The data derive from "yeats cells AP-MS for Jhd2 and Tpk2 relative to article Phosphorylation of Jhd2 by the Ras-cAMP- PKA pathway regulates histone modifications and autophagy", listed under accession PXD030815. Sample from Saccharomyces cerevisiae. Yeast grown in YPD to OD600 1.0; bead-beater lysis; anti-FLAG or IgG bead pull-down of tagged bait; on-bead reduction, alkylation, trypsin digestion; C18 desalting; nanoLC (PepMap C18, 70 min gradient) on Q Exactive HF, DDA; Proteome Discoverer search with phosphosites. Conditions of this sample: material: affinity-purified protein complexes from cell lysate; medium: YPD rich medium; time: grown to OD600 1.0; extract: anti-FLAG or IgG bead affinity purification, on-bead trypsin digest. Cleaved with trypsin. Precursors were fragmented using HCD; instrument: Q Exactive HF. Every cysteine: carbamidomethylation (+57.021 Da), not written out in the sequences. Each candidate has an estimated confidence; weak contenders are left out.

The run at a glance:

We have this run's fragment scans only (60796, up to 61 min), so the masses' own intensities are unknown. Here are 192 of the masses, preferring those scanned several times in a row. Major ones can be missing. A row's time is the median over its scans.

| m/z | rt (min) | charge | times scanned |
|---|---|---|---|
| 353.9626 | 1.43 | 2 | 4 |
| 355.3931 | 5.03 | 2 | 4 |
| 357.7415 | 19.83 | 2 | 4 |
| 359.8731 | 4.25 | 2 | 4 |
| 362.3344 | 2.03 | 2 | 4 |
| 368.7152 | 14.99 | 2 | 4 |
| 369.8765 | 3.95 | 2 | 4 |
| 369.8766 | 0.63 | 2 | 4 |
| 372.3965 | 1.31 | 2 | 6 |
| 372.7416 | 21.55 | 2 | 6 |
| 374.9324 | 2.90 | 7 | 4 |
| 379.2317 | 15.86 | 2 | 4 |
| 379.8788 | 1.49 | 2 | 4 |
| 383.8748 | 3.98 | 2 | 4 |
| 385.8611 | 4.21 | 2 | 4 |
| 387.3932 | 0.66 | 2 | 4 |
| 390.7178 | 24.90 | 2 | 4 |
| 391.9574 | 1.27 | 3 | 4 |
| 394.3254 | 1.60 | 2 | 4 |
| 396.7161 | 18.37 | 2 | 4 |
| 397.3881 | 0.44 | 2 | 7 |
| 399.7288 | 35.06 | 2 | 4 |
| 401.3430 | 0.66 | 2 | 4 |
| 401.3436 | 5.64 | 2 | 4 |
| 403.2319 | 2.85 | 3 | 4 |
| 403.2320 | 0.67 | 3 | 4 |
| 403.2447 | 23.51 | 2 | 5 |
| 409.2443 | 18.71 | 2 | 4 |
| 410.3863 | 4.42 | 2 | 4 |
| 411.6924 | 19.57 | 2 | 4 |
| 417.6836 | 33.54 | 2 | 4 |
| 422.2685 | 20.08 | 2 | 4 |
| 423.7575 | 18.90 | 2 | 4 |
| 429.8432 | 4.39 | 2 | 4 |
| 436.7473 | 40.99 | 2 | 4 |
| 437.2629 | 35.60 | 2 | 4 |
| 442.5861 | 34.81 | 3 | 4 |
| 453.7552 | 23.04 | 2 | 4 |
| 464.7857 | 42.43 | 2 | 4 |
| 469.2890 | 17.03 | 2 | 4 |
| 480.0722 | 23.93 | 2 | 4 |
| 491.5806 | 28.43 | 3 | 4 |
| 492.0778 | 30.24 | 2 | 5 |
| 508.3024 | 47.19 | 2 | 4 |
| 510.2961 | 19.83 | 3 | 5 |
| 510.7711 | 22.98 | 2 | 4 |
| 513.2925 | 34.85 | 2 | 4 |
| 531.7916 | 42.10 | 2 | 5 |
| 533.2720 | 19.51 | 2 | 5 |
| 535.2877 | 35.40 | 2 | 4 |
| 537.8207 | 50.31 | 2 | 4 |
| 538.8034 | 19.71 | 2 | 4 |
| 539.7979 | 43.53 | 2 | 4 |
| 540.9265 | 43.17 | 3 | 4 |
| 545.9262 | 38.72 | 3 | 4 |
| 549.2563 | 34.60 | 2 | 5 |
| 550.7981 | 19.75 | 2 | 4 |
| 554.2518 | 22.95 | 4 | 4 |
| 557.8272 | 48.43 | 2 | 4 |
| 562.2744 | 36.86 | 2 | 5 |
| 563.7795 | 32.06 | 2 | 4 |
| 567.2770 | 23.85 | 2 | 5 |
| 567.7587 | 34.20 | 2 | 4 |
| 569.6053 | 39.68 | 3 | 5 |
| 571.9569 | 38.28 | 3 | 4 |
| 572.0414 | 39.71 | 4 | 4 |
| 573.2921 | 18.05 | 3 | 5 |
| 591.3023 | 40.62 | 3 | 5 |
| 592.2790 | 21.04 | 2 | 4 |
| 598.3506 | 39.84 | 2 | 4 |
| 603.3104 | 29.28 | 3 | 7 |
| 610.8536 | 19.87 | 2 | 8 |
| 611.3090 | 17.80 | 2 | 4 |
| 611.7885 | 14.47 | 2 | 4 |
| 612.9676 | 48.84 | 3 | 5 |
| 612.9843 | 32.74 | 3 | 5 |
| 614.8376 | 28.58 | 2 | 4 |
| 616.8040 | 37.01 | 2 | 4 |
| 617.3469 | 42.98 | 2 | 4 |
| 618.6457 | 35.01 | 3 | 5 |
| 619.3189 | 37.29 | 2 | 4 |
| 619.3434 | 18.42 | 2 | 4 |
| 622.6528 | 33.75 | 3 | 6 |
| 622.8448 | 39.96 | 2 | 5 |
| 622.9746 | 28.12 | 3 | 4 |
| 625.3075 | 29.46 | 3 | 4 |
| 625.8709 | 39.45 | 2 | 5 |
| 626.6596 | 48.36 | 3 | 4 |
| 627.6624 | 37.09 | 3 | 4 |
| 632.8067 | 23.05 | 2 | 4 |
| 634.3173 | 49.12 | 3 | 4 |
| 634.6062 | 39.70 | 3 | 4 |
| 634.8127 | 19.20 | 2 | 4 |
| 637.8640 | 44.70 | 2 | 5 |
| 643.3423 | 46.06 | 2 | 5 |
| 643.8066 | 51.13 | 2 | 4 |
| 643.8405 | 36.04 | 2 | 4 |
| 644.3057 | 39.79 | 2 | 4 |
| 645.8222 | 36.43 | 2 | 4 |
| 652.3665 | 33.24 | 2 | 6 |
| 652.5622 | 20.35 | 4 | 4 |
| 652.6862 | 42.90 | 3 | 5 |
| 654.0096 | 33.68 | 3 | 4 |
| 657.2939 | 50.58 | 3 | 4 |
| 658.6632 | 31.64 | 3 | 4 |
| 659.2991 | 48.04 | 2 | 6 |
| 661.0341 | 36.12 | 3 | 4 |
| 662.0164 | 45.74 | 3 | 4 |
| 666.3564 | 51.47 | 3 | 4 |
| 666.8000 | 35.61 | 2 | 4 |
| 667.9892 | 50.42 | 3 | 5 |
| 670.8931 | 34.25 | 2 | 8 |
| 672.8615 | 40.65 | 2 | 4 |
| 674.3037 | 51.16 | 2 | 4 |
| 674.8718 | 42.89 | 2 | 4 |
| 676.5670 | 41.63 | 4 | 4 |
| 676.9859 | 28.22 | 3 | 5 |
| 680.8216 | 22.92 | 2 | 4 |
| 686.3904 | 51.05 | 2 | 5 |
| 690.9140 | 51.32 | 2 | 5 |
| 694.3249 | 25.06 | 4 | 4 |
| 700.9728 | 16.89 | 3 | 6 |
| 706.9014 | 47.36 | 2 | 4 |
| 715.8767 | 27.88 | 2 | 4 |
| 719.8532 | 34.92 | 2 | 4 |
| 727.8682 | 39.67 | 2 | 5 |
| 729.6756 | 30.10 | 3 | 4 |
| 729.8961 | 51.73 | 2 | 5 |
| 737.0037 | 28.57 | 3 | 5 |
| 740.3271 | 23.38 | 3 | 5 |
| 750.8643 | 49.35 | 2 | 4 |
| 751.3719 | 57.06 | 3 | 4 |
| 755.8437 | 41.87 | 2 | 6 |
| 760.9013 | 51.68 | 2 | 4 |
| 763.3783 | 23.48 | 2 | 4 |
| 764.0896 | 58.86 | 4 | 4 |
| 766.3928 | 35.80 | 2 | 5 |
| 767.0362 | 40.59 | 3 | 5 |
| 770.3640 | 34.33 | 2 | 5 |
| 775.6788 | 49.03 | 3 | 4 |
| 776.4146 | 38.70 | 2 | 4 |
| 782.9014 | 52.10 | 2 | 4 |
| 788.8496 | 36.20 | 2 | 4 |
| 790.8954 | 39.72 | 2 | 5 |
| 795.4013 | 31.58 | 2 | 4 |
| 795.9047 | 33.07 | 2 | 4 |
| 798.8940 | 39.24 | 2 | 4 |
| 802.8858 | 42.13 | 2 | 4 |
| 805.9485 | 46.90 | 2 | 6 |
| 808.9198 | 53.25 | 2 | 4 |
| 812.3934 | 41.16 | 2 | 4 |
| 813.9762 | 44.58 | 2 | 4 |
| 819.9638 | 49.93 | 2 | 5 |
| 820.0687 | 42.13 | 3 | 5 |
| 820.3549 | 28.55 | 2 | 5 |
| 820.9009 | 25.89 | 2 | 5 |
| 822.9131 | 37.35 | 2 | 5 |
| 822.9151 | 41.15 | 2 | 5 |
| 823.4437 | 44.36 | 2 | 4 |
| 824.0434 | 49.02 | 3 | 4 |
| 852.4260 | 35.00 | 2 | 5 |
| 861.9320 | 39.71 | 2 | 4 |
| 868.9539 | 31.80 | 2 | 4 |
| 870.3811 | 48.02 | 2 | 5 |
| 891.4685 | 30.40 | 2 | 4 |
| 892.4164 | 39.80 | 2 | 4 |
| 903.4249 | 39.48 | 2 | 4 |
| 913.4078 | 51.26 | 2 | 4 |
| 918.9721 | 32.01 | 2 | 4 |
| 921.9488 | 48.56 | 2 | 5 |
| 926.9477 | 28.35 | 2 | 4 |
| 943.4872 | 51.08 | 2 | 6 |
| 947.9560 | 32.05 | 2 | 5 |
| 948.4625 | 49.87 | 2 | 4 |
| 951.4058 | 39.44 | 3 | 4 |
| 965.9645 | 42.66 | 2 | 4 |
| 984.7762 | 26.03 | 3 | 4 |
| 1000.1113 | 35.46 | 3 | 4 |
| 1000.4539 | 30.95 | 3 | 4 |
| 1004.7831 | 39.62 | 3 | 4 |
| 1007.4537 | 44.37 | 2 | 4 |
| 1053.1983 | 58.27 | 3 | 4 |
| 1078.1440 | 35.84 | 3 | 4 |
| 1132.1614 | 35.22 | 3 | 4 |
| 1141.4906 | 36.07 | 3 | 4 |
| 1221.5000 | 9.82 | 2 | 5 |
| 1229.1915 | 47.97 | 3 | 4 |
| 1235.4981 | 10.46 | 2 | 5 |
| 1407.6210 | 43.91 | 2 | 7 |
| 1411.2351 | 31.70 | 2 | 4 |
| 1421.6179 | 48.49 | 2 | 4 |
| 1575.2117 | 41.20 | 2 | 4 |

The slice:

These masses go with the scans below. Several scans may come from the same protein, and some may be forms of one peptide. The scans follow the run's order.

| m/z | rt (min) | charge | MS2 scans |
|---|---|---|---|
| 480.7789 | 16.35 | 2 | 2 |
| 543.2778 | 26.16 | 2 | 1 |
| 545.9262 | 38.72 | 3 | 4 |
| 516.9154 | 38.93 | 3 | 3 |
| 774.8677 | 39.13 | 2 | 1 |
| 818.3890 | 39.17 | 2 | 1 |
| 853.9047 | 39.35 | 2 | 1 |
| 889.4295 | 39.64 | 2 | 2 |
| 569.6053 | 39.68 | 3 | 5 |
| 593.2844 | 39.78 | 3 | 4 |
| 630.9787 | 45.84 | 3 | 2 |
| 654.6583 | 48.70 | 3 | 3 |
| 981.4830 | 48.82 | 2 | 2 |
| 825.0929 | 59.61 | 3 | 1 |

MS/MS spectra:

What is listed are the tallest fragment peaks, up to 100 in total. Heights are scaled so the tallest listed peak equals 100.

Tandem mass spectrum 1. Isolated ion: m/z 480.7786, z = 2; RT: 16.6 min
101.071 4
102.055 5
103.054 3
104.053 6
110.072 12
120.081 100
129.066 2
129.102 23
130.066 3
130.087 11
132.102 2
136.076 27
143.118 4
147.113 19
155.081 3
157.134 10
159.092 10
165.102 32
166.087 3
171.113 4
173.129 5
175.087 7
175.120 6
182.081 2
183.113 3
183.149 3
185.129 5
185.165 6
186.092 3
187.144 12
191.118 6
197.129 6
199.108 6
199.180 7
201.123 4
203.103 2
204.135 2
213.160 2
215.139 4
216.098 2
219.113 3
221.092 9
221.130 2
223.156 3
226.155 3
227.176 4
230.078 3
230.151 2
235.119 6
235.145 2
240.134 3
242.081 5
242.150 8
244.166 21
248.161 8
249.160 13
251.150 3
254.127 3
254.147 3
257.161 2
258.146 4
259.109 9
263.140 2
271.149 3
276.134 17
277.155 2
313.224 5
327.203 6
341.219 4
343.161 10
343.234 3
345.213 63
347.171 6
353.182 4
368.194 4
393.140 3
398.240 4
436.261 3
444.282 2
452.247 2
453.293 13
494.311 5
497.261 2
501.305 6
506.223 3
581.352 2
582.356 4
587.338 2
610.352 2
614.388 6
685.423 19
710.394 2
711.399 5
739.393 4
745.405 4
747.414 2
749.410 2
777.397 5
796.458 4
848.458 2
Identified fragments:
147.113: y1+ +K
248.161: y2+ +T
345.213: y3+ +P
444.282: y4+ +V
501.305: y5+ +G
614.388: y6+ +L
685.423: y7+ +A
276.134: b2+ +FQ
347.171: b3+ +A
129.102: y1-H2O+
130.087: y1-NH3+
230.151: y2-H2O+
327.203: y3-H2O+
242.150: y5-H2O++
796.458: y8-NH3+
398.240: y8-H2O++
259.109: b2-NH3+
143.118: int(LG-CO)
157.134: int(AL-CO)
171.113: int(LG)
185.129: int(AL)
197.129: int(VP)
199.108: int(PT)
341.219: int(ALGV)
101.071: immonium Q
120.081: immonium F
First choice: FQALGVPTK - 99%
From: Large ribosomal subunit protein uL10 (RPP0, P05317)

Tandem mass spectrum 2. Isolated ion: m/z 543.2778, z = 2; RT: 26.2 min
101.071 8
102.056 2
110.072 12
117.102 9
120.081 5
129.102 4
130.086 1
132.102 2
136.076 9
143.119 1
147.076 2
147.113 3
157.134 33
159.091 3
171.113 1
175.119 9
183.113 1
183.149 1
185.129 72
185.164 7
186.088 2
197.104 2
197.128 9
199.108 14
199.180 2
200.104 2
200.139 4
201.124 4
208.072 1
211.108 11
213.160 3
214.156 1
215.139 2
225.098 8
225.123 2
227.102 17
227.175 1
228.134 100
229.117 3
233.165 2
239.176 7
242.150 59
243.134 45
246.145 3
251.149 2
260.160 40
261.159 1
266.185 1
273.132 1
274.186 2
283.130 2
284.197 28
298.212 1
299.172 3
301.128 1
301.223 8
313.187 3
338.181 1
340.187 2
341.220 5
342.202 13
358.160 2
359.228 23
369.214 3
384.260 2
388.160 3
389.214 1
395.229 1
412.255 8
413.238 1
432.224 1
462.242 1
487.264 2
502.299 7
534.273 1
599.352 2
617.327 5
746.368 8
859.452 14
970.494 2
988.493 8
Identified fragments:
175.119: y1+ +R
389.214: y3+ +VD
502.299: y4+ +L
617.327: y5+ +D
746.368: y6+ +E
859.452: y7+ +I
988.493: y8+ +E
227.102: b2+ +PE
340.187: b3+ +I
970.494: y8-H2O+
199.108: a2+
534.273: precursor-H2O++
102.056: immonium E
First choice: PEIEDLVDR - 90%
From: Large ribosomal subunit protein uL10 (RPP0, P05317)

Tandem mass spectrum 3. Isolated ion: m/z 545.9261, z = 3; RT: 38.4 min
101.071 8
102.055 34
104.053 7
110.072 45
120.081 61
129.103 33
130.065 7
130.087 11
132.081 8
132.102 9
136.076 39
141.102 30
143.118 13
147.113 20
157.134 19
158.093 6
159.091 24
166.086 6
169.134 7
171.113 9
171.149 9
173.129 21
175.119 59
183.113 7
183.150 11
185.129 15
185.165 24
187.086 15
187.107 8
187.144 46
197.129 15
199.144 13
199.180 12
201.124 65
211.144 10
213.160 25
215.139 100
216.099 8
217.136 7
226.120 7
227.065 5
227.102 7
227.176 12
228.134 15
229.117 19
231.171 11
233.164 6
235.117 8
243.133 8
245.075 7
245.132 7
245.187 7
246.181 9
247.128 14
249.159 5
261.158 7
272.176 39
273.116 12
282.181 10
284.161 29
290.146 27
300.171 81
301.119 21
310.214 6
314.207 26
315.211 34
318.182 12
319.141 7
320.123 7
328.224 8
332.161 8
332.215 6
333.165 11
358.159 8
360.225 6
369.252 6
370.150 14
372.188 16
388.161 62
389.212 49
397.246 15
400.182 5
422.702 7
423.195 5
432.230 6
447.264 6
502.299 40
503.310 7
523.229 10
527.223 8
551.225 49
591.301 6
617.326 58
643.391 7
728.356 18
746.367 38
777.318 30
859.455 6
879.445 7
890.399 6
Compared with scan 2, the neutral mass is about 550.22 Da heavier. The peaks in common include that scan's y1+, y3+, y4+, y5+, y6+ and y7+. Shifted by that mass: that scan's b2+ to 777.318 (b6+ here), b3+ to 890.399 (b7+ here).
Identified fragments:
175.119: y1+ +R
290.146: y2+ +D
389.212: y3+ +V
502.299: y4+ +L
617.326: y5+ +D
746.367: y6+ +E
859.455: y7+ +I
388.161: b3+ +SYH
551.225: b4+ +Y
777.318: b6+ +PE
890.399: b7+ +I
158.093: y1-NH3+
273.116: y2-NH3+
372.188: y3-NH3+
728.356: y6-H2O+
370.150: b3-H2O+
523.229: a4+
358.159: int(IED)
527.223: int(HYPE)
102.055: immonium E
110.072: immonium H
136.076: immonium Y
First choice: SYHYPEIEDLVDR - 99%
From: Large ribosomal subunit protein uL10 (RPP0, P05317)

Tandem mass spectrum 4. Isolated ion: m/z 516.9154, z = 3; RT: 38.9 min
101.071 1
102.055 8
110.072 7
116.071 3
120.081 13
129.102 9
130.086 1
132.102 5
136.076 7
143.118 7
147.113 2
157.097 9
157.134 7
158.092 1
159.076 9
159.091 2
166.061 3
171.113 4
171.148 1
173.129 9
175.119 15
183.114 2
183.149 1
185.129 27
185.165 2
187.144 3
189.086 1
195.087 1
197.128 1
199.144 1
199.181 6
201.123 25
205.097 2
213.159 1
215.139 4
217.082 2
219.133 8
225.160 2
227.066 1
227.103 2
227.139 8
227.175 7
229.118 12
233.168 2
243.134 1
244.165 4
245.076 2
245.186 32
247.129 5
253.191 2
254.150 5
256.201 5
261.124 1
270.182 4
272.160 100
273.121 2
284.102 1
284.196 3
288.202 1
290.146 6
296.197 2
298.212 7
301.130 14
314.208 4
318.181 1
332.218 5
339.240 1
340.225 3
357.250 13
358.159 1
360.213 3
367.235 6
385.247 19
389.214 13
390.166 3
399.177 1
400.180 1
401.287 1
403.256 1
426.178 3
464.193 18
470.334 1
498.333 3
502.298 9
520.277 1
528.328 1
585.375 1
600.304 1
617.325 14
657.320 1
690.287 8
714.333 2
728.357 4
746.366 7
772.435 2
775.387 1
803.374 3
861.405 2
Compared with scan 3, the neutral mass is about 87.03 Da lighter. Recurring here: scan 3's y1+, y2+, y3+, y4+, y5+ and y6+. Moved by the same mass: that scan's b3+ to 301.130 (b2+ here), b4+ to 464.193 (b3+ here), b6+ to 690.287 (b5+ here), b7+ to 803.374 (b6+ here).
Identified fragments:
175.119: y1+ +R
290.146: y2+ +D
389.214: y3+ +V
502.298: y4+ +L
617.325: y5+ +D
746.366: y6+ +E
301.130: b2+ +YH
464.193: b3+ +Y
690.287: b5+ +PE
803.374: b6+ +I
158.092: y1-NH3+
273.121: y2-NH3+
600.304: y5-NH3+
728.357: y6-H2O+
358.159: int(IED)
390.166: int(YPE)
102.055: immonium E
110.072: immonium H
136.076: immonium Y
First choice: YHYPEIEDLVDR - 99%
From: Large ribosomal subunit protein uL10 (RPP0, P05317)

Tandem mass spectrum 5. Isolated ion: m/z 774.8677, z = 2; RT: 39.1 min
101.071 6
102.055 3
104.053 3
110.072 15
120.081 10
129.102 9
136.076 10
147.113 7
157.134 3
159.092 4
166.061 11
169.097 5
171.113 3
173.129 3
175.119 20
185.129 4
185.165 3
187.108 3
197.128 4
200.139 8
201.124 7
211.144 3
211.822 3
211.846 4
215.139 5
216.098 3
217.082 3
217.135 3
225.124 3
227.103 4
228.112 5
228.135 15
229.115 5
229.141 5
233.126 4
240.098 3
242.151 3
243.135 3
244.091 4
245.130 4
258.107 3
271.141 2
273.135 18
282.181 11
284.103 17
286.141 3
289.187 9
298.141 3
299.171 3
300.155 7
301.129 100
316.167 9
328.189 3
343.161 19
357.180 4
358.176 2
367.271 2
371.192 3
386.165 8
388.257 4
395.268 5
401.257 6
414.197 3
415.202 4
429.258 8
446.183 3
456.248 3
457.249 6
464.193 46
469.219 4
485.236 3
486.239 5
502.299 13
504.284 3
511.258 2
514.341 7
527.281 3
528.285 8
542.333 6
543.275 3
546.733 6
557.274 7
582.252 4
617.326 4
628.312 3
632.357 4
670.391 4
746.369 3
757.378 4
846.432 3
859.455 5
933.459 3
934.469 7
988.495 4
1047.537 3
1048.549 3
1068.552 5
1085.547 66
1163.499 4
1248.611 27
Same neutral mass as scan 4, at another charge and at about the same time. Shared peaks include that scan's b2+, b3+, y1+, y4+, y5+ and y6+.
Identified fragments:
175.119: y1+ +R
502.299: y4+ +LVD
617.326: y5+ +D
746.369: y6+ +E
859.455: y7+ +I
988.495: y8+ +E
1085.547: y9+ +P
543.275: y9++
1248.611: y10+ +Y
301.129: b2+ +YH
464.193: b3+ +Y
486.239: y8-NH3++
446.183: b3-H2O+
273.135: a2+
215.139: int(EI-CO)
225.124: int(EI-H2O)
227.103: int(PE)
243.135: int(EI)
328.189: int(DLV)
102.055: immonium E
110.072: immonium H
136.076: immonium Y
First choice: YHYPEIEDLVDR - 99%
From: Large ribosomal subunit protein uL10 (RPP0, P05317)

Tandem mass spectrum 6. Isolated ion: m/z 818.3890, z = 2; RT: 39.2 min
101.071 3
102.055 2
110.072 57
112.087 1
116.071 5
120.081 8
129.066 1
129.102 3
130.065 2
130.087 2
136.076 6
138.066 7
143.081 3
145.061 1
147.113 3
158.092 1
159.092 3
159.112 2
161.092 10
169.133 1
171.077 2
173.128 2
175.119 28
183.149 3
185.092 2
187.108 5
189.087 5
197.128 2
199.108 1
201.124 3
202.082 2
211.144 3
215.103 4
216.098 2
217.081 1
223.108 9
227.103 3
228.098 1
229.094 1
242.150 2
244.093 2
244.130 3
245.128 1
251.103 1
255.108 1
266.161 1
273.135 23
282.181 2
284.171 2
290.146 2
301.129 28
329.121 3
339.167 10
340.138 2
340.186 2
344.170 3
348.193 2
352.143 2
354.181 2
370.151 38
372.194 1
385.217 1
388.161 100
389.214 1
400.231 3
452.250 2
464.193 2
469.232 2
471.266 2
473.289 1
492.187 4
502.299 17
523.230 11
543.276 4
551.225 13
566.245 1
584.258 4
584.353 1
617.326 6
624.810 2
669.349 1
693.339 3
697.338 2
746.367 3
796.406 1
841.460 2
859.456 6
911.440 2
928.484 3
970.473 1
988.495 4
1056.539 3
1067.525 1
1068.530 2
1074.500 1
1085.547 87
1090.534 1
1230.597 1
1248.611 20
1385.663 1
The same neutral mass as scan 3, in a different charge state. The peaks in common include that scan's b4+, y1+, y2+, y3+, y4+, y5+, y6+ and y7+.
Identified fragments:
175.119: y1+ +R
290.146: y2+ +D
389.214: y3+ +V
502.299: y4+ +L
617.326: y5+ +D
746.367: y6+ +E
859.456: y7+ +I
988.495: y8+ +E
1085.547: y9+ +P
543.276: y9++
1248.611: y10+ +Y
624.810: y10++
1385.663: y11+ +H
693.339: y11++
251.103: b2+ +SY
388.161: b3+ +H
551.225: b4+ +Y
158.092: y1-NH3+
1068.530: y9-NH3+
1230.597: y10-H2O+
370.151: b3-H2O+
223.108: a2+
523.230: a4+
187.108: int(VD-CO)
199.108: int(PE-CO)
215.103: int(VD)
227.103: int(PE)
273.135: int(YH-CO)
301.129: int(YH)
340.186: int(PEI)
464.193: int(YHY)
469.232: int(PEIE)
584.258: int(PEIED)
697.338: int(PEIEDL)
102.055: immonium E
110.072: immonium H
112.087: immonium R-NH3
136.076: immonium Y
First choice: SYHYPEIEDLVDR - 99%
From: Large ribosomal subunit protein uL10 (RPP0, P05317)

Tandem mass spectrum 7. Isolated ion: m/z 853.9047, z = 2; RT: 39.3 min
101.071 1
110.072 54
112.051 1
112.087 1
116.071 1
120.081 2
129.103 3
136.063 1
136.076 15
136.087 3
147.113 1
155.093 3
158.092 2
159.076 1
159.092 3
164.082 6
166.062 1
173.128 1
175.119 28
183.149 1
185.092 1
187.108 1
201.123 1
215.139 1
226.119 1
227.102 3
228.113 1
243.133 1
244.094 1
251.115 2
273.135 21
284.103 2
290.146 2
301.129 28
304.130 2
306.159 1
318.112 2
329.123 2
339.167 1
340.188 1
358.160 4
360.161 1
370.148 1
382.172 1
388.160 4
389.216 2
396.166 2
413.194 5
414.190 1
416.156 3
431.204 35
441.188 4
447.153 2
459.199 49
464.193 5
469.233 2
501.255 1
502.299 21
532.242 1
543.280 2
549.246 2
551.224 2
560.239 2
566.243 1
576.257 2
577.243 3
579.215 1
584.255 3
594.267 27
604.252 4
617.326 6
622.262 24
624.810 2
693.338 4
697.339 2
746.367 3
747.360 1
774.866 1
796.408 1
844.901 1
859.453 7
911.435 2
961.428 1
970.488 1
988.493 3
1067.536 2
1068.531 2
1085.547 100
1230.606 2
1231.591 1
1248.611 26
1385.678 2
Relative to scan 6, the neutral mass is about 71.03 Da heavier. Shared peaks include that scan's y7+, y8+, y9+, y9++, y10+, y10++, y11+ and y11++. Moved by the same mass: that scan's b3+ to 459.199 (b4+ here), b4+ to 622.262 (b5+ here).
Identified fragments:
175.119: y1+ +R
290.146: y2+ +D
389.216: y3+ +V
502.299: y4+ +L
617.326: y5+ +D
746.367: y6+ +E
859.453: y7+ +I
988.493: y8+ +E
1085.547: y9+ +P
543.280: y9++
1248.611: y10+ +Y
624.810: y10++
1385.678: y11+ +H
693.338: y11++
774.866: y12++ +Y
159.076: b2+ +AS
459.199: b4+ +YH
622.262: b5+ +Y
158.092: y1-NH3+
970.488: y8-H2O+
1067.536: y9-H2O+
1068.531: y9-NH3+
1230.606: y10-H2O+
1231.591: y10-NH3+
304.130: b3-H2O+
441.188: b4-H2O+
604.252: b5-H2O+
431.204: a4+
594.267: a5+
844.901: precursor-H2O++
215.139: int(EI-CO)
227.102: int(PE)
243.133: int(EI)
273.135: int(YH-CO)
301.129: int(YH)
340.188: int(PEI)
358.160: int(IED)
370.148: int(SYH-H2O)
388.160: int(SYH)
464.193: int(YHY)
469.233: int(PEIE)
551.224: int(SYHY)
584.255: int(PEIED)
697.339: int(PEIEDL)
110.072: immonium H
112.087: immonium R-NH3
136.076: immonium Y
First choice: ASYHYPEIEDLVDR - 99%
From: Large ribosomal subunit protein uL10 (RPP0, P05317)

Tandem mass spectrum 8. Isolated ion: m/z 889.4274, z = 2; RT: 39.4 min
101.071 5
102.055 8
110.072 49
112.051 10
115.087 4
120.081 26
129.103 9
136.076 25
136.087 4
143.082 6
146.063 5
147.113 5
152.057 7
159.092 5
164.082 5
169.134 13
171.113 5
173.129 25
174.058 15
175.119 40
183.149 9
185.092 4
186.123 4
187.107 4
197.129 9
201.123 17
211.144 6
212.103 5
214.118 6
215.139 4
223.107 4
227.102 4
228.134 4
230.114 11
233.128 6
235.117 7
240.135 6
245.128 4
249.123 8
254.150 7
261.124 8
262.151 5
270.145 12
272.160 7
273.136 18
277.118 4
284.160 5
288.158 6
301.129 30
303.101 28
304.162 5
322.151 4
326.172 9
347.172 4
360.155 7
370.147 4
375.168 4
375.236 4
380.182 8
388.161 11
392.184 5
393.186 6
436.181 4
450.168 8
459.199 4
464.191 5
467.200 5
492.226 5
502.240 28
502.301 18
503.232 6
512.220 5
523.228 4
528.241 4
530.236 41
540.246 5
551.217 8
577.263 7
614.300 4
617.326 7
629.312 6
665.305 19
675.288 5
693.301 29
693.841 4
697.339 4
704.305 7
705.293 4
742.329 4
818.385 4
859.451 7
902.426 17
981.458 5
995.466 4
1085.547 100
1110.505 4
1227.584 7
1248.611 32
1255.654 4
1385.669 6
Against scan 7, this peptide measures about 71.05 Da heavier. Recurring here: scan 7's y1+, y4+, y5+, y7+, y9+, y10+ and y11+. Moved by the same mass: scan 7's b4+ to 530.236 (b5+ here), b5+ to 693.301 (b6+ here).
Identified fragments:
175.119: y1+ +R
502.301: y4+ +LVD
617.326: y5+ +D
859.451: y7+ +IE
1085.547: y9+ +PE
1248.611: y10+ +Y
1385.669: y11+ +H
818.385: y13++ +SY
143.082: b2+ +AA
230.114: b3+ +S
530.236: b5+ +YH
693.301: b6+ +Y
212.103: b3-H2O+
375.168: b4-H2O+
512.220: b5-H2O+
675.288: b6-H2O+
115.087: a2+
502.240: a5+
665.305: a6+
388.161: int(SYH)
459.199: int(ASYH)
464.191: int(YHY)
697.339: int(PEIEDL)
102.055: immonium E
110.072: immonium H
136.076: immonium Y
First choice: AASYHYPEIEDLVDR - 99%
From: Large ribosomal subunit protein uL10 (RPP0, P05317)

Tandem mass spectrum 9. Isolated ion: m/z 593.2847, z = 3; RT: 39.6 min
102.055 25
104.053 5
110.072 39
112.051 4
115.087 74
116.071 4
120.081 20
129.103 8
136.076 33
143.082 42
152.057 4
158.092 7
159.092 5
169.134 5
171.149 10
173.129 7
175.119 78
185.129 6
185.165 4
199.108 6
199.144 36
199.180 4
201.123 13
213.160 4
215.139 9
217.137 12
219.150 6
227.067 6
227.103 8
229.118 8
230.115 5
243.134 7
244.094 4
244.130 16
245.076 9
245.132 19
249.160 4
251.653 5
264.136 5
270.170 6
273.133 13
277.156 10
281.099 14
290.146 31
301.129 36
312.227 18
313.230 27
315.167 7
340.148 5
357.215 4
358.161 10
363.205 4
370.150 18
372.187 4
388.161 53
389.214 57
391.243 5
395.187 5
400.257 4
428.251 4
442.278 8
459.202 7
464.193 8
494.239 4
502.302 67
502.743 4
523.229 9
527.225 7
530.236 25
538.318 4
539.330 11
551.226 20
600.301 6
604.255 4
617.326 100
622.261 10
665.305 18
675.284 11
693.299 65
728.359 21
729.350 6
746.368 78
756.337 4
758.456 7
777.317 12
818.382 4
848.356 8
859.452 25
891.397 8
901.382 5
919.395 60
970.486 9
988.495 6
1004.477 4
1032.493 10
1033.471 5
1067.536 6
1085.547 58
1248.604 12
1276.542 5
The same neutral mass as scan 8, at another charge and at about the same time. Shared peaks include scan 8's b6+, y1+, y4+, y5+, y7+, y9+, y10+ and y13++.
Identified fragments:
175.119: y1+ +R
290.146: y2+ +D
389.214: y3+ +V
502.302: y4+ +L
251.653: y4++
617.326: y5+ +D
746.368: y6+ +E
859.452: y7+ +I
988.495: y8+ +E
1085.547: y9+ +P
1248.604: y10+ +Y
818.382: y13++ +SYH
143.082: b2+ +AA
230.115: b3+ +S
530.236: b5+ +YH
693.299: b6+ +Y
919.395: b8+ +PE
1276.542: b11+ +IED
158.092: y1-NH3+
372.187: y3-NH3+
600.301: y5-NH3+
728.359: y6-H2O+
970.486: y8-H2O+
1067.536: y9-H2O+
675.284: b6-H2O+
901.382: b8-H2O+
115.087: a2+
665.305: a6+
891.397: a8+
185.165: int(LV-CO)
199.108: int(PE-CO)
201.123: int(DL-CO)
213.160: int(LV)
215.139: int(EI-CO)
227.067: int(ED-H2O)
227.103: int(PE)
229.118: int(DL)
243.134: int(EI)
245.076: int(ED)
273.133: int(YH-CO)
301.129: int(YH)
340.148: int(IED-H2O)
358.161: int(IED)
370.150: int(SYH-H2O)
388.161: int(SYH)
459.202: int(ASYH)
464.193: int(YHY)
527.225: int(HYPE)
551.226: int(SYHY)
102.055: immonium E
110.072: immonium H
136.076: immonium Y
First choice: AASYHYPEIEDLVDR - 99%
From: Large ribosomal subunit protein uL10 (RPP0, P05317)

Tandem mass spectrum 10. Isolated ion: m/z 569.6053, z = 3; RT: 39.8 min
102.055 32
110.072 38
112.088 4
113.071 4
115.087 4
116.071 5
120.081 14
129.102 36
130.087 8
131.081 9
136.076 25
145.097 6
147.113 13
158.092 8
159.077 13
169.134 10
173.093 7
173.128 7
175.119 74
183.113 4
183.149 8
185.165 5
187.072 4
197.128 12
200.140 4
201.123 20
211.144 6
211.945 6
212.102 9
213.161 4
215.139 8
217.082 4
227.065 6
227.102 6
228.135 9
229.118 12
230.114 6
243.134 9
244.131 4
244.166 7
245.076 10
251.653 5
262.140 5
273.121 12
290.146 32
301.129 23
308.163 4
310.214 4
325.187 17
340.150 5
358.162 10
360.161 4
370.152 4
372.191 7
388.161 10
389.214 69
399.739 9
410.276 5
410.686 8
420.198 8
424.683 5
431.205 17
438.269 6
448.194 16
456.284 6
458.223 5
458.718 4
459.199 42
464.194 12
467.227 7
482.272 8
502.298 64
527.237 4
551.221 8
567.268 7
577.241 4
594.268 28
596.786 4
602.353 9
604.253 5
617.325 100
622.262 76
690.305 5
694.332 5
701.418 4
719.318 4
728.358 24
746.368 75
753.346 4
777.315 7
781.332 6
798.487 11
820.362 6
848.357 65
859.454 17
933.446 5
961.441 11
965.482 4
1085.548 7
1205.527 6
Same neutral mass as scan 7, at another charge and at about the same time. The peaks in common include that scan's y1+, y2+, y3+, y4+, y5+, y6+, y7+ and y9+.
Identified fragments:
175.119: y1+ +R
290.146: y2+ +D
389.214: y3+ +V
502.298: y4+ +L
251.653: y4++
617.325: y5+ +D
746.368: y6+ +E
859.454: y7+ +I
1085.548: y9+ +PE
159.077: b2+ +AS
459.199: b4+ +YH
622.262: b5+ +Y
719.318: b6+ +P
360.161: b6++
848.357: b7+ +E
424.683: b7++
961.441: b8+ +I
158.092: y1-NH3+
273.121: y2-NH3+
372.191: y3-NH3+
728.358: y6-H2O+
604.253: b5-H2O+
131.081: a2+
431.205: a4+
594.268: a5+
820.362: a7+
933.446: a8+
185.165: int(LV-CO)
201.123: int(DL-CO)
213.161: int(LV)
215.139: int(EI-CO)
217.082: int(ED-CO)
227.065: int(ED-H2O)
227.102: int(PE)
229.118: int(DL)
243.134: int(EI)
245.076: int(ED)
301.129: int(YH)
340.150: int(IED-H2O)
358.162: int(IED)
370.152: int(SYH-H2O)
388.161: int(SYH)
464.194: int(YHY)
551.221: int(SYHY)
102.055: immonium E
110.072: immonium H
112.088: immonium R-NH3
136.076: immonium Y
First choice: ASYHYPEIEDLVDR - 99%
From: Large ribosomal subunit protein uL10 (RPP0, P05317)

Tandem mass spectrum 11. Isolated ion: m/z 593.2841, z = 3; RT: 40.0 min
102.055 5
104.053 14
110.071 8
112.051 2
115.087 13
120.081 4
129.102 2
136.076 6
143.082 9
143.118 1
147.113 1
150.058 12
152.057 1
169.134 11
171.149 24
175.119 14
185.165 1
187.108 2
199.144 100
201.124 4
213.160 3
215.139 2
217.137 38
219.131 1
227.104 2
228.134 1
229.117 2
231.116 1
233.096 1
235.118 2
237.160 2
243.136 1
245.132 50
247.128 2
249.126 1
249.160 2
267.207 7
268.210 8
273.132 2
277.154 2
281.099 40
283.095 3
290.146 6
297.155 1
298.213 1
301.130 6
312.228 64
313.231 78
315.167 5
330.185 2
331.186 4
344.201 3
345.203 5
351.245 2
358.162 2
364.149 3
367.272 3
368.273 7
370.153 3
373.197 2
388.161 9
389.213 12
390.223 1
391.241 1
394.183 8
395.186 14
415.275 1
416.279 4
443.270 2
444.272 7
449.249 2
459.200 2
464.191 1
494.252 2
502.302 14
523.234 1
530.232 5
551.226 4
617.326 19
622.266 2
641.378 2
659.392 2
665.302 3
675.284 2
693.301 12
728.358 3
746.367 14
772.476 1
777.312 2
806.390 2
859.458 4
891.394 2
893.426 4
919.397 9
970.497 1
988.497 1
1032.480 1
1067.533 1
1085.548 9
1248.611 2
The same precursor as scan 9 and at about the same time. The peaks in common include that scan's y3+, y4+, y5+, y6+, y7+, y8+, y9+ and y10+.
Identified fragments:
175.119: y1+ +R
290.146: y2+ +D
389.213: y3+ +V
502.302: y4+ +L
617.326: y5+ +D
746.367: y6+ +E
859.458: y7+ +I
988.497: y8+ +E
1085.548: y9+ +P
1248.611: y10+ +Y
143.082: b2+ +AA
530.232: b5+ +SYH
693.301: b6+ +Y
919.397: b8+ +PE
1032.480: b9+ +I
728.358: y6-H2O+
1067.533: y9-H2O+
675.284: b6-H2O+
115.087: a2+
665.302: a6+
891.394: a8+
358.162: int(IED)
370.153: int(SYH-H2O)
388.161: int(SYH)
459.200: int(ASYH)
464.191: int(YHY)
551.226: int(SYHY)
102.055: immonium E
110.071: immonium H
136.076: immonium Y
First choice: AASYHYPEIEDLVDR - 99%
From: Large ribosomal subunit protein uL10 (RPP0, P05317)

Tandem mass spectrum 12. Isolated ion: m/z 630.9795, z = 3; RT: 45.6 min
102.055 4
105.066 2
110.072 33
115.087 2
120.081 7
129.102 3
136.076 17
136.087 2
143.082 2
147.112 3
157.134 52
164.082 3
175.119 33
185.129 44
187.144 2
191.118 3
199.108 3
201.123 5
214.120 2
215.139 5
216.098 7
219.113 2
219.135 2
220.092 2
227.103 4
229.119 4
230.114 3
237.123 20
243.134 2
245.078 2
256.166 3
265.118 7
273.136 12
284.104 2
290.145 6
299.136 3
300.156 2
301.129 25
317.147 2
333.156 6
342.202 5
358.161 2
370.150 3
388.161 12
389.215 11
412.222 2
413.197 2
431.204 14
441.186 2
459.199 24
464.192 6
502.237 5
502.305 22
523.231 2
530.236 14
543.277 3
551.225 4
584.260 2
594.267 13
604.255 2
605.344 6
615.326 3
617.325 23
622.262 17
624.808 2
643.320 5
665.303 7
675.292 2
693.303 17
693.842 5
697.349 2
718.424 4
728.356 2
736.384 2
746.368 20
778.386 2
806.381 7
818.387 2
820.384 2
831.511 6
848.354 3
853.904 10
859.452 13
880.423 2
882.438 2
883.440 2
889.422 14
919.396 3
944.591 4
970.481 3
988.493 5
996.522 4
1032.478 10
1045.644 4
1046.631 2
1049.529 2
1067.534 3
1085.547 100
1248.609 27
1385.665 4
Compared with scan 8, this peptide measures about 113.08 Da heavier. Recurring here: scan 8's y1+, y5+, y7+, y9+, y10+, y11+ and y13++. Moved by the same mass: scan 8's b5+ to 643.320 (b6+ here), b6+ to 806.381 (b7+ here).
Identified fragments:
175.119: y1+ +R
290.145: y2+ +D
389.215: y3+ +V
617.325: y5+ +DL
746.368: y6+ +E
859.452: y7+ +I
988.493: y8+ +E
1085.547: y9+ +P
543.277: y9++
1248.609: y10+ +Y
624.808: y10++
1385.665: y11+ +H
818.387: y13++ +SY
853.904: y14++ +A
889.422: y15++ +A
185.129: b2+ +IA
256.166: b3+ +A
643.320: b6+ +SYH
806.381: b7+ +Y
1032.478: b9+ +PE
728.356: y6-H2O+
970.481: y8-H2O+
1067.534: y9-H2O+
880.423: y15-H2O++
157.134: a2+
615.326: a6+
778.386: a7+
115.087: int(AA-CO)
143.082: int(AA)
199.108: int(PE-CO)
201.123: int(DL-CO)
215.139: int(EI-CO)
227.103: int(PE)
229.119: int(DL)
230.114: int(AAS)
243.134: int(EI)
245.078: int(ED)
273.136: int(YH-CO)
301.129: int(YH)
358.161: int(IED)
370.150: int(SYH-H2O)
388.161: int(SYH)
459.199: int(ASYH)
464.192: int(YHY)
551.225: int(SYHY)
584.260: int(PEIED)
102.055: immonium E
110.072: immonium H
136.076: immonium Y
First choice: IAASYHYPEIEDLVDR - 99%
From: Large ribosomal subunit protein uL10 (RPP0, P05317)

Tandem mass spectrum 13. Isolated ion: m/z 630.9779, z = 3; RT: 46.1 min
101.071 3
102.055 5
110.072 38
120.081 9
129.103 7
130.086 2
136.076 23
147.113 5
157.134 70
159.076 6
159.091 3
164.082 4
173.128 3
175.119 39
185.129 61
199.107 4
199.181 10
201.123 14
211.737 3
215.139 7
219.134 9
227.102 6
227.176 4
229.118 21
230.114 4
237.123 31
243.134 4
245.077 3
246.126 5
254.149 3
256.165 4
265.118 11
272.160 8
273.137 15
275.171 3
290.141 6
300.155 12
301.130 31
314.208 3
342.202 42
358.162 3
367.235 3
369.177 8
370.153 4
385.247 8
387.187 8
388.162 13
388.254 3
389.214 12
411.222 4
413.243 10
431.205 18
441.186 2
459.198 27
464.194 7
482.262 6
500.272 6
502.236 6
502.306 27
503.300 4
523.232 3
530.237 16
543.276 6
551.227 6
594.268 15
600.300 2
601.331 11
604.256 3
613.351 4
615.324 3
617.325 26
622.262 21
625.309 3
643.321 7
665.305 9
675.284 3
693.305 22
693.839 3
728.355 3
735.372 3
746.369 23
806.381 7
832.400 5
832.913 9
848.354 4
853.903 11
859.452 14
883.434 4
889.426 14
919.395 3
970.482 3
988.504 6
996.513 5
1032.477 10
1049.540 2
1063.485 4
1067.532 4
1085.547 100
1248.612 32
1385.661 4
The same precursor as scan 12 and at about the same time. Shared peaks include scan 12's y7+, y8+, y9+, y9++, y10+, y11+, y14++ and y15++.
Identified fragments:
175.119: y1+ +R
389.214: y3+ +VD
617.325: y5+ +DL
746.369: y6+ +E
859.452: y7+ +I
988.504: y8+ +E
1085.547: y9+ +P
543.276: y9++
1248.612: y10+ +Y
1385.661: y11+ +H
853.903: y14++ +ASY
889.426: y15++ +A
185.129: b2+ +IA
256.165: b3+ +A
643.321: b6+ +SYH
806.381: b7+ +Y
1032.477: b9+ +PE
600.300: y5-NH3+
728.355: y6-H2O+
970.482: y8-H2O+
1067.532: y9-H2O+
157.134: a2+
615.324: a6+
625.309: precursor-NH3+++
159.076: int(AS)
199.107: int(PE-CO)
201.123: int(DL-CO)
215.139: int(EI-CO)
227.102: int(PE)
229.118: int(DL)
230.114: int(AAS)
243.134: int(EI)
245.077: int(ED)
273.137: int(YH-CO)
301.130: int(YH)
358.162: int(IED)
370.153: int(SYH-H2O)
388.162: int(SYH)
459.198: int(ASYH)
464.194: int(YHY)
551.227: int(SYHY)
102.055: immonium E
110.072: immonium H
136.076: immonium Y
First choice: IAASYHYPEIEDLVDR - 99%
From: Large ribosomal subunit protein uL10 (RPP0, P05317)

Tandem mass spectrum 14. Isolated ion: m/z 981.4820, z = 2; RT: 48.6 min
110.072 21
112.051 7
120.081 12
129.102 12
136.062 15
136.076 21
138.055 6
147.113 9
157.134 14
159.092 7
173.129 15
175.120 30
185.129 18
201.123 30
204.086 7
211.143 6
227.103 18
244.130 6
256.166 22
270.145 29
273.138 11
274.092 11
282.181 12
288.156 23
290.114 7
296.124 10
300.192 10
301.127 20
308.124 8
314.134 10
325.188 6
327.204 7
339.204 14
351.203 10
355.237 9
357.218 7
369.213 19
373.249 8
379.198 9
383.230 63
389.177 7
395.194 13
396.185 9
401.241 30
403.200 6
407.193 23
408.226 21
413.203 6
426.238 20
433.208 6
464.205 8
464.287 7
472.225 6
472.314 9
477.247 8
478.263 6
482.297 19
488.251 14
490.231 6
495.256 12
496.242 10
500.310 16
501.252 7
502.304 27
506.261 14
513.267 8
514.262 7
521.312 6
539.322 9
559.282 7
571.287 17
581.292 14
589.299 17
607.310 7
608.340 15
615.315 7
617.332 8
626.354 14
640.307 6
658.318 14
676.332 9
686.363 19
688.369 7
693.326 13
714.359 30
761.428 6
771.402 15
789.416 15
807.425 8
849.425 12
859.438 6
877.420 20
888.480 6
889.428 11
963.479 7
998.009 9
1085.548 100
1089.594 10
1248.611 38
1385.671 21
Relative to scan 12, the neutral mass is about 71.03 Da heavier. Shared peaks include scan 12's y1+, y5+, y9+, y10+, y11+ and y15++. Shifted by that mass: that scan's b2+ to 256.166 (b3+ here), b3+ to 327.204 (b4+ here), b6+ to 714.359 (b7+ here), b7+ to 877.420 (b8+ here).
Identified fragments:
175.120: y1+ +R
502.304: y4+ +LVD
617.332: y5+ +D
1085.548: y9+
1248.611: y10+ +Y
1385.671: y11+ +H
889.428: y15++
185.129: b2+ +AI
256.166: b3+ +A
327.204: b4+ +A
714.359: b7+ +SYH
877.420: b8+ +Y
559.282: b6-H2O+
157.134: a2+
686.363: a7+
849.425: a8+
110.072: immonium H
136.076: immonium Y
First choice: AIAASYHYPEIEDLVDR - 99%
From: Large ribosomal subunit protein uL10 (RPP0, P05317)

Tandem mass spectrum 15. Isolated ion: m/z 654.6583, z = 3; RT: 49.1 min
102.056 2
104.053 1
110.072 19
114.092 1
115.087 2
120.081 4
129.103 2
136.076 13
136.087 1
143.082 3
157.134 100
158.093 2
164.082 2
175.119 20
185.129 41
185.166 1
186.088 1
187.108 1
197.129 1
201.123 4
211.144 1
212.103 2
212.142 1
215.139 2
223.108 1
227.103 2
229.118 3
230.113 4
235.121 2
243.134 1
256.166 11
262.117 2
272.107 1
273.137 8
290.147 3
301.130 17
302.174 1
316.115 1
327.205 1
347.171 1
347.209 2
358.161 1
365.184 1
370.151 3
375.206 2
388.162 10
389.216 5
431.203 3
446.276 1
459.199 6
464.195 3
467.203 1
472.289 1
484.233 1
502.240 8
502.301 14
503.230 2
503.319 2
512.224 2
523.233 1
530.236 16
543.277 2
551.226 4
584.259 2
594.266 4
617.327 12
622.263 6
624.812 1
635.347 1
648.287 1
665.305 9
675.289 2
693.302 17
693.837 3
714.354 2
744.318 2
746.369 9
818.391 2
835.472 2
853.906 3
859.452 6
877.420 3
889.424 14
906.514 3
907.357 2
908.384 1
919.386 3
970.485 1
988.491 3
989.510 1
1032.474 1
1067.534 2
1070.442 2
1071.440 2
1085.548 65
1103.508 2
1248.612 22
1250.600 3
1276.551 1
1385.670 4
The same neutral mass as scan 14, at another charge. Shared peaks include scan 14's b8+, y1+, y4+, y5+, y9+, y10+, y11+ and y15++.
Identified fragments:
175.119: y1+ +R
290.147: y2+ +D
389.216: y3+ +V
502.301: y4+ +L
617.327: y5+ +D
746.369: y6+ +E
859.452: y7+ +I
988.491: y8+ +E
1085.548: y9+ +P
543.277: y9++
1248.612: y10+ +Y
624.812: y10++
1385.670: y11+ +H
818.391: y13++ +SY
853.906: y14++ +A
889.424: y15++ +A
185.129: b2+ +AI
256.166: b3+ +A
327.205: b4+ +A
714.354: b7+ +SYH
877.420: b8+ +Y
1103.508: b10+ +PE
158.093: y1-NH3+
970.485: y8-H2O+
1067.534: y9-H2O+
157.134: a2+
115.087: int(AA-CO)
143.082: int(AA)
201.123: int(DL-CO)
212.103: int(AAS-H2O)
215.139: int(EI-CO)
227.103: int(PE)
229.118: int(DL)
230.113: int(AAS)
243.134: int(EI)
273.137: int(YH-CO)
301.130: int(YH)
358.161: int(IED)
370.151: int(SYH-H2O)
388.162: int(SYH)
459.199: int(ASYH)
464.195: int(YHY)
551.226: int(SYHY)
584.259: int(PEIED)
102.056: immonium E
110.072: immonium H
136.076: immonium Y
First choice: AIAASYHYPEIEDLVDR - 99%
From: Large ribosomal subunit protein uL10 (RPP0, P05317)

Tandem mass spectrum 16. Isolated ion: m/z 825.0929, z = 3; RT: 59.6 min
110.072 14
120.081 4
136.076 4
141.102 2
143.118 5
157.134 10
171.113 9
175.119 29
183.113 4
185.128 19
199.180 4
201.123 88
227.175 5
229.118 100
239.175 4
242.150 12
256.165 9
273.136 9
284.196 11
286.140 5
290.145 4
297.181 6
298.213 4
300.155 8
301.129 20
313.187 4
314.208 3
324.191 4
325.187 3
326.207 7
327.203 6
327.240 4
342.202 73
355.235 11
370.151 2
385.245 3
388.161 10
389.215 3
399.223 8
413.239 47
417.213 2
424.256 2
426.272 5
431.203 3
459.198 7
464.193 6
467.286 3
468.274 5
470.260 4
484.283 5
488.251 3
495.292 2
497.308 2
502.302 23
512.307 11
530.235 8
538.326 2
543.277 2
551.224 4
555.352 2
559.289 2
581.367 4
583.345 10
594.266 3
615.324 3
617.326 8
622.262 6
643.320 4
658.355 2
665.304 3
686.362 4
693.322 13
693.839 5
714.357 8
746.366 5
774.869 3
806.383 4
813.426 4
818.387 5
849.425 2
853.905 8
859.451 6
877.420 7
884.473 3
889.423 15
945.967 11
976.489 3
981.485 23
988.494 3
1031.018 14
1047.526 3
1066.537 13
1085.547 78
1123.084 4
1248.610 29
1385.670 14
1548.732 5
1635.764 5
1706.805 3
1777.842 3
Compared with scan 15, this peptide measures about 511.30 Da heavier. Recurring here: scan 15's y8+, y9+, y9++, y10+, y11+, y13++, y14++ and y15++.
Identified fragments:
175.119: y1+ +R
290.145: y2+ +D
389.215: y3+ +V
502.302: y4+ +L
617.326: y5+ +D
746.366: y6+ +E
859.451: y7+ +I
988.494: y8+ +E
1085.547: y9+ +P
543.277: y9++
1248.610: y10+ +Y
1385.670: y11+ +H
1548.732: y12+ +Y
774.869: y12++
1635.764: y13+ +S
818.387: y13++
1706.805: y14+ +A
853.905: y14++
1777.842: y15+ +A
889.423: y15++
945.967: y16++ +I
981.485: y17++ +A
1031.018: y18++ +V
1066.537: y19++ +A
1123.084: y20++ +L
229.118: b2+ +DL
342.202: b3+ +L
413.239: b4+ +A
512.307: b5+ +V
583.345: b6+ +A
484.283: y4-H2O+
324.191: b3-H2O+
201.123: a2+
314.208: a3+
385.245: a4+
555.352: a6+
143.118: int(AV-CO)
157.134: int(LA-CO)
171.113: int(AV)
185.128: int(LA)
199.180: int(LL-CO)
227.175: int(LL)
242.150: int(AVA)
256.165: int(AIA)
273.136: int(YH-CO)
284.196: int(LAV)
298.213: int(LLA)
301.129: int(YH)
327.203: int(AIAA)
355.235: int(LAVA)
370.151: int(SYH-H2O)
388.161: int(SYH)
459.198: int(ASYH)
464.193: int(YHY)
551.224: int(SYHY)
110.072: immonium H
136.076: immonium Y
First choice: DLLAVAIAASYHYPEIEDLVDR - 99%
From: Large ribosomal subunit protein uL10 (RPP0, P05317)

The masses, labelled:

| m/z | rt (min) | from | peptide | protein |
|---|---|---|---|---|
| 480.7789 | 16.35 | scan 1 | FQALGVPTK | RPP0 |
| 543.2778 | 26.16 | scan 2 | PEIEDLVDR | RPP0 |
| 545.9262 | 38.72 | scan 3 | SYHYPEIEDLVDR | RPP0 |
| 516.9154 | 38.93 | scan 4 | YHYPEIEDLVDR | RPP0 |
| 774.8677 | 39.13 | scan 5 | YHYPEIEDLVDR | RPP0 |
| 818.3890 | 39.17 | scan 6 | SYHYPEIEDLVDR | RPP0 |
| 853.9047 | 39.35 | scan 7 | ASYHYPEIEDLVDR | RPP0 |
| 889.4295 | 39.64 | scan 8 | AASYHYPEIEDLVDR | RPP0 |
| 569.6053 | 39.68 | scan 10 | ASYHYPEIEDLVDR | RPP0 |
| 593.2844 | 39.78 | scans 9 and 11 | AASYHYPEIEDLVDR | RPP0 |
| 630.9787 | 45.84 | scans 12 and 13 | IAASYHYPEIEDLVDR | RPP0 |
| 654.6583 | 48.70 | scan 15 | AIAASYHYPEIEDLVDR | RPP0 |
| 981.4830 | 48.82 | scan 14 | AIAASYHYPEIEDLVDR | RPP0 |
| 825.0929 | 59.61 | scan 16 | DLLAVAIAASYHYPEIEDLVDR | RPP0 |

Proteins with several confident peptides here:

- Scans 1, 2, 3, 4, 5, 6, 7, 8, 9, 10, 11, 12, 13, 14, 15 and 16: 9 peptides of Large ribosomal subunit protein uL10 (RPP0, P05317). These scans cover residues 136-144 and 245-266 of its 312 residues.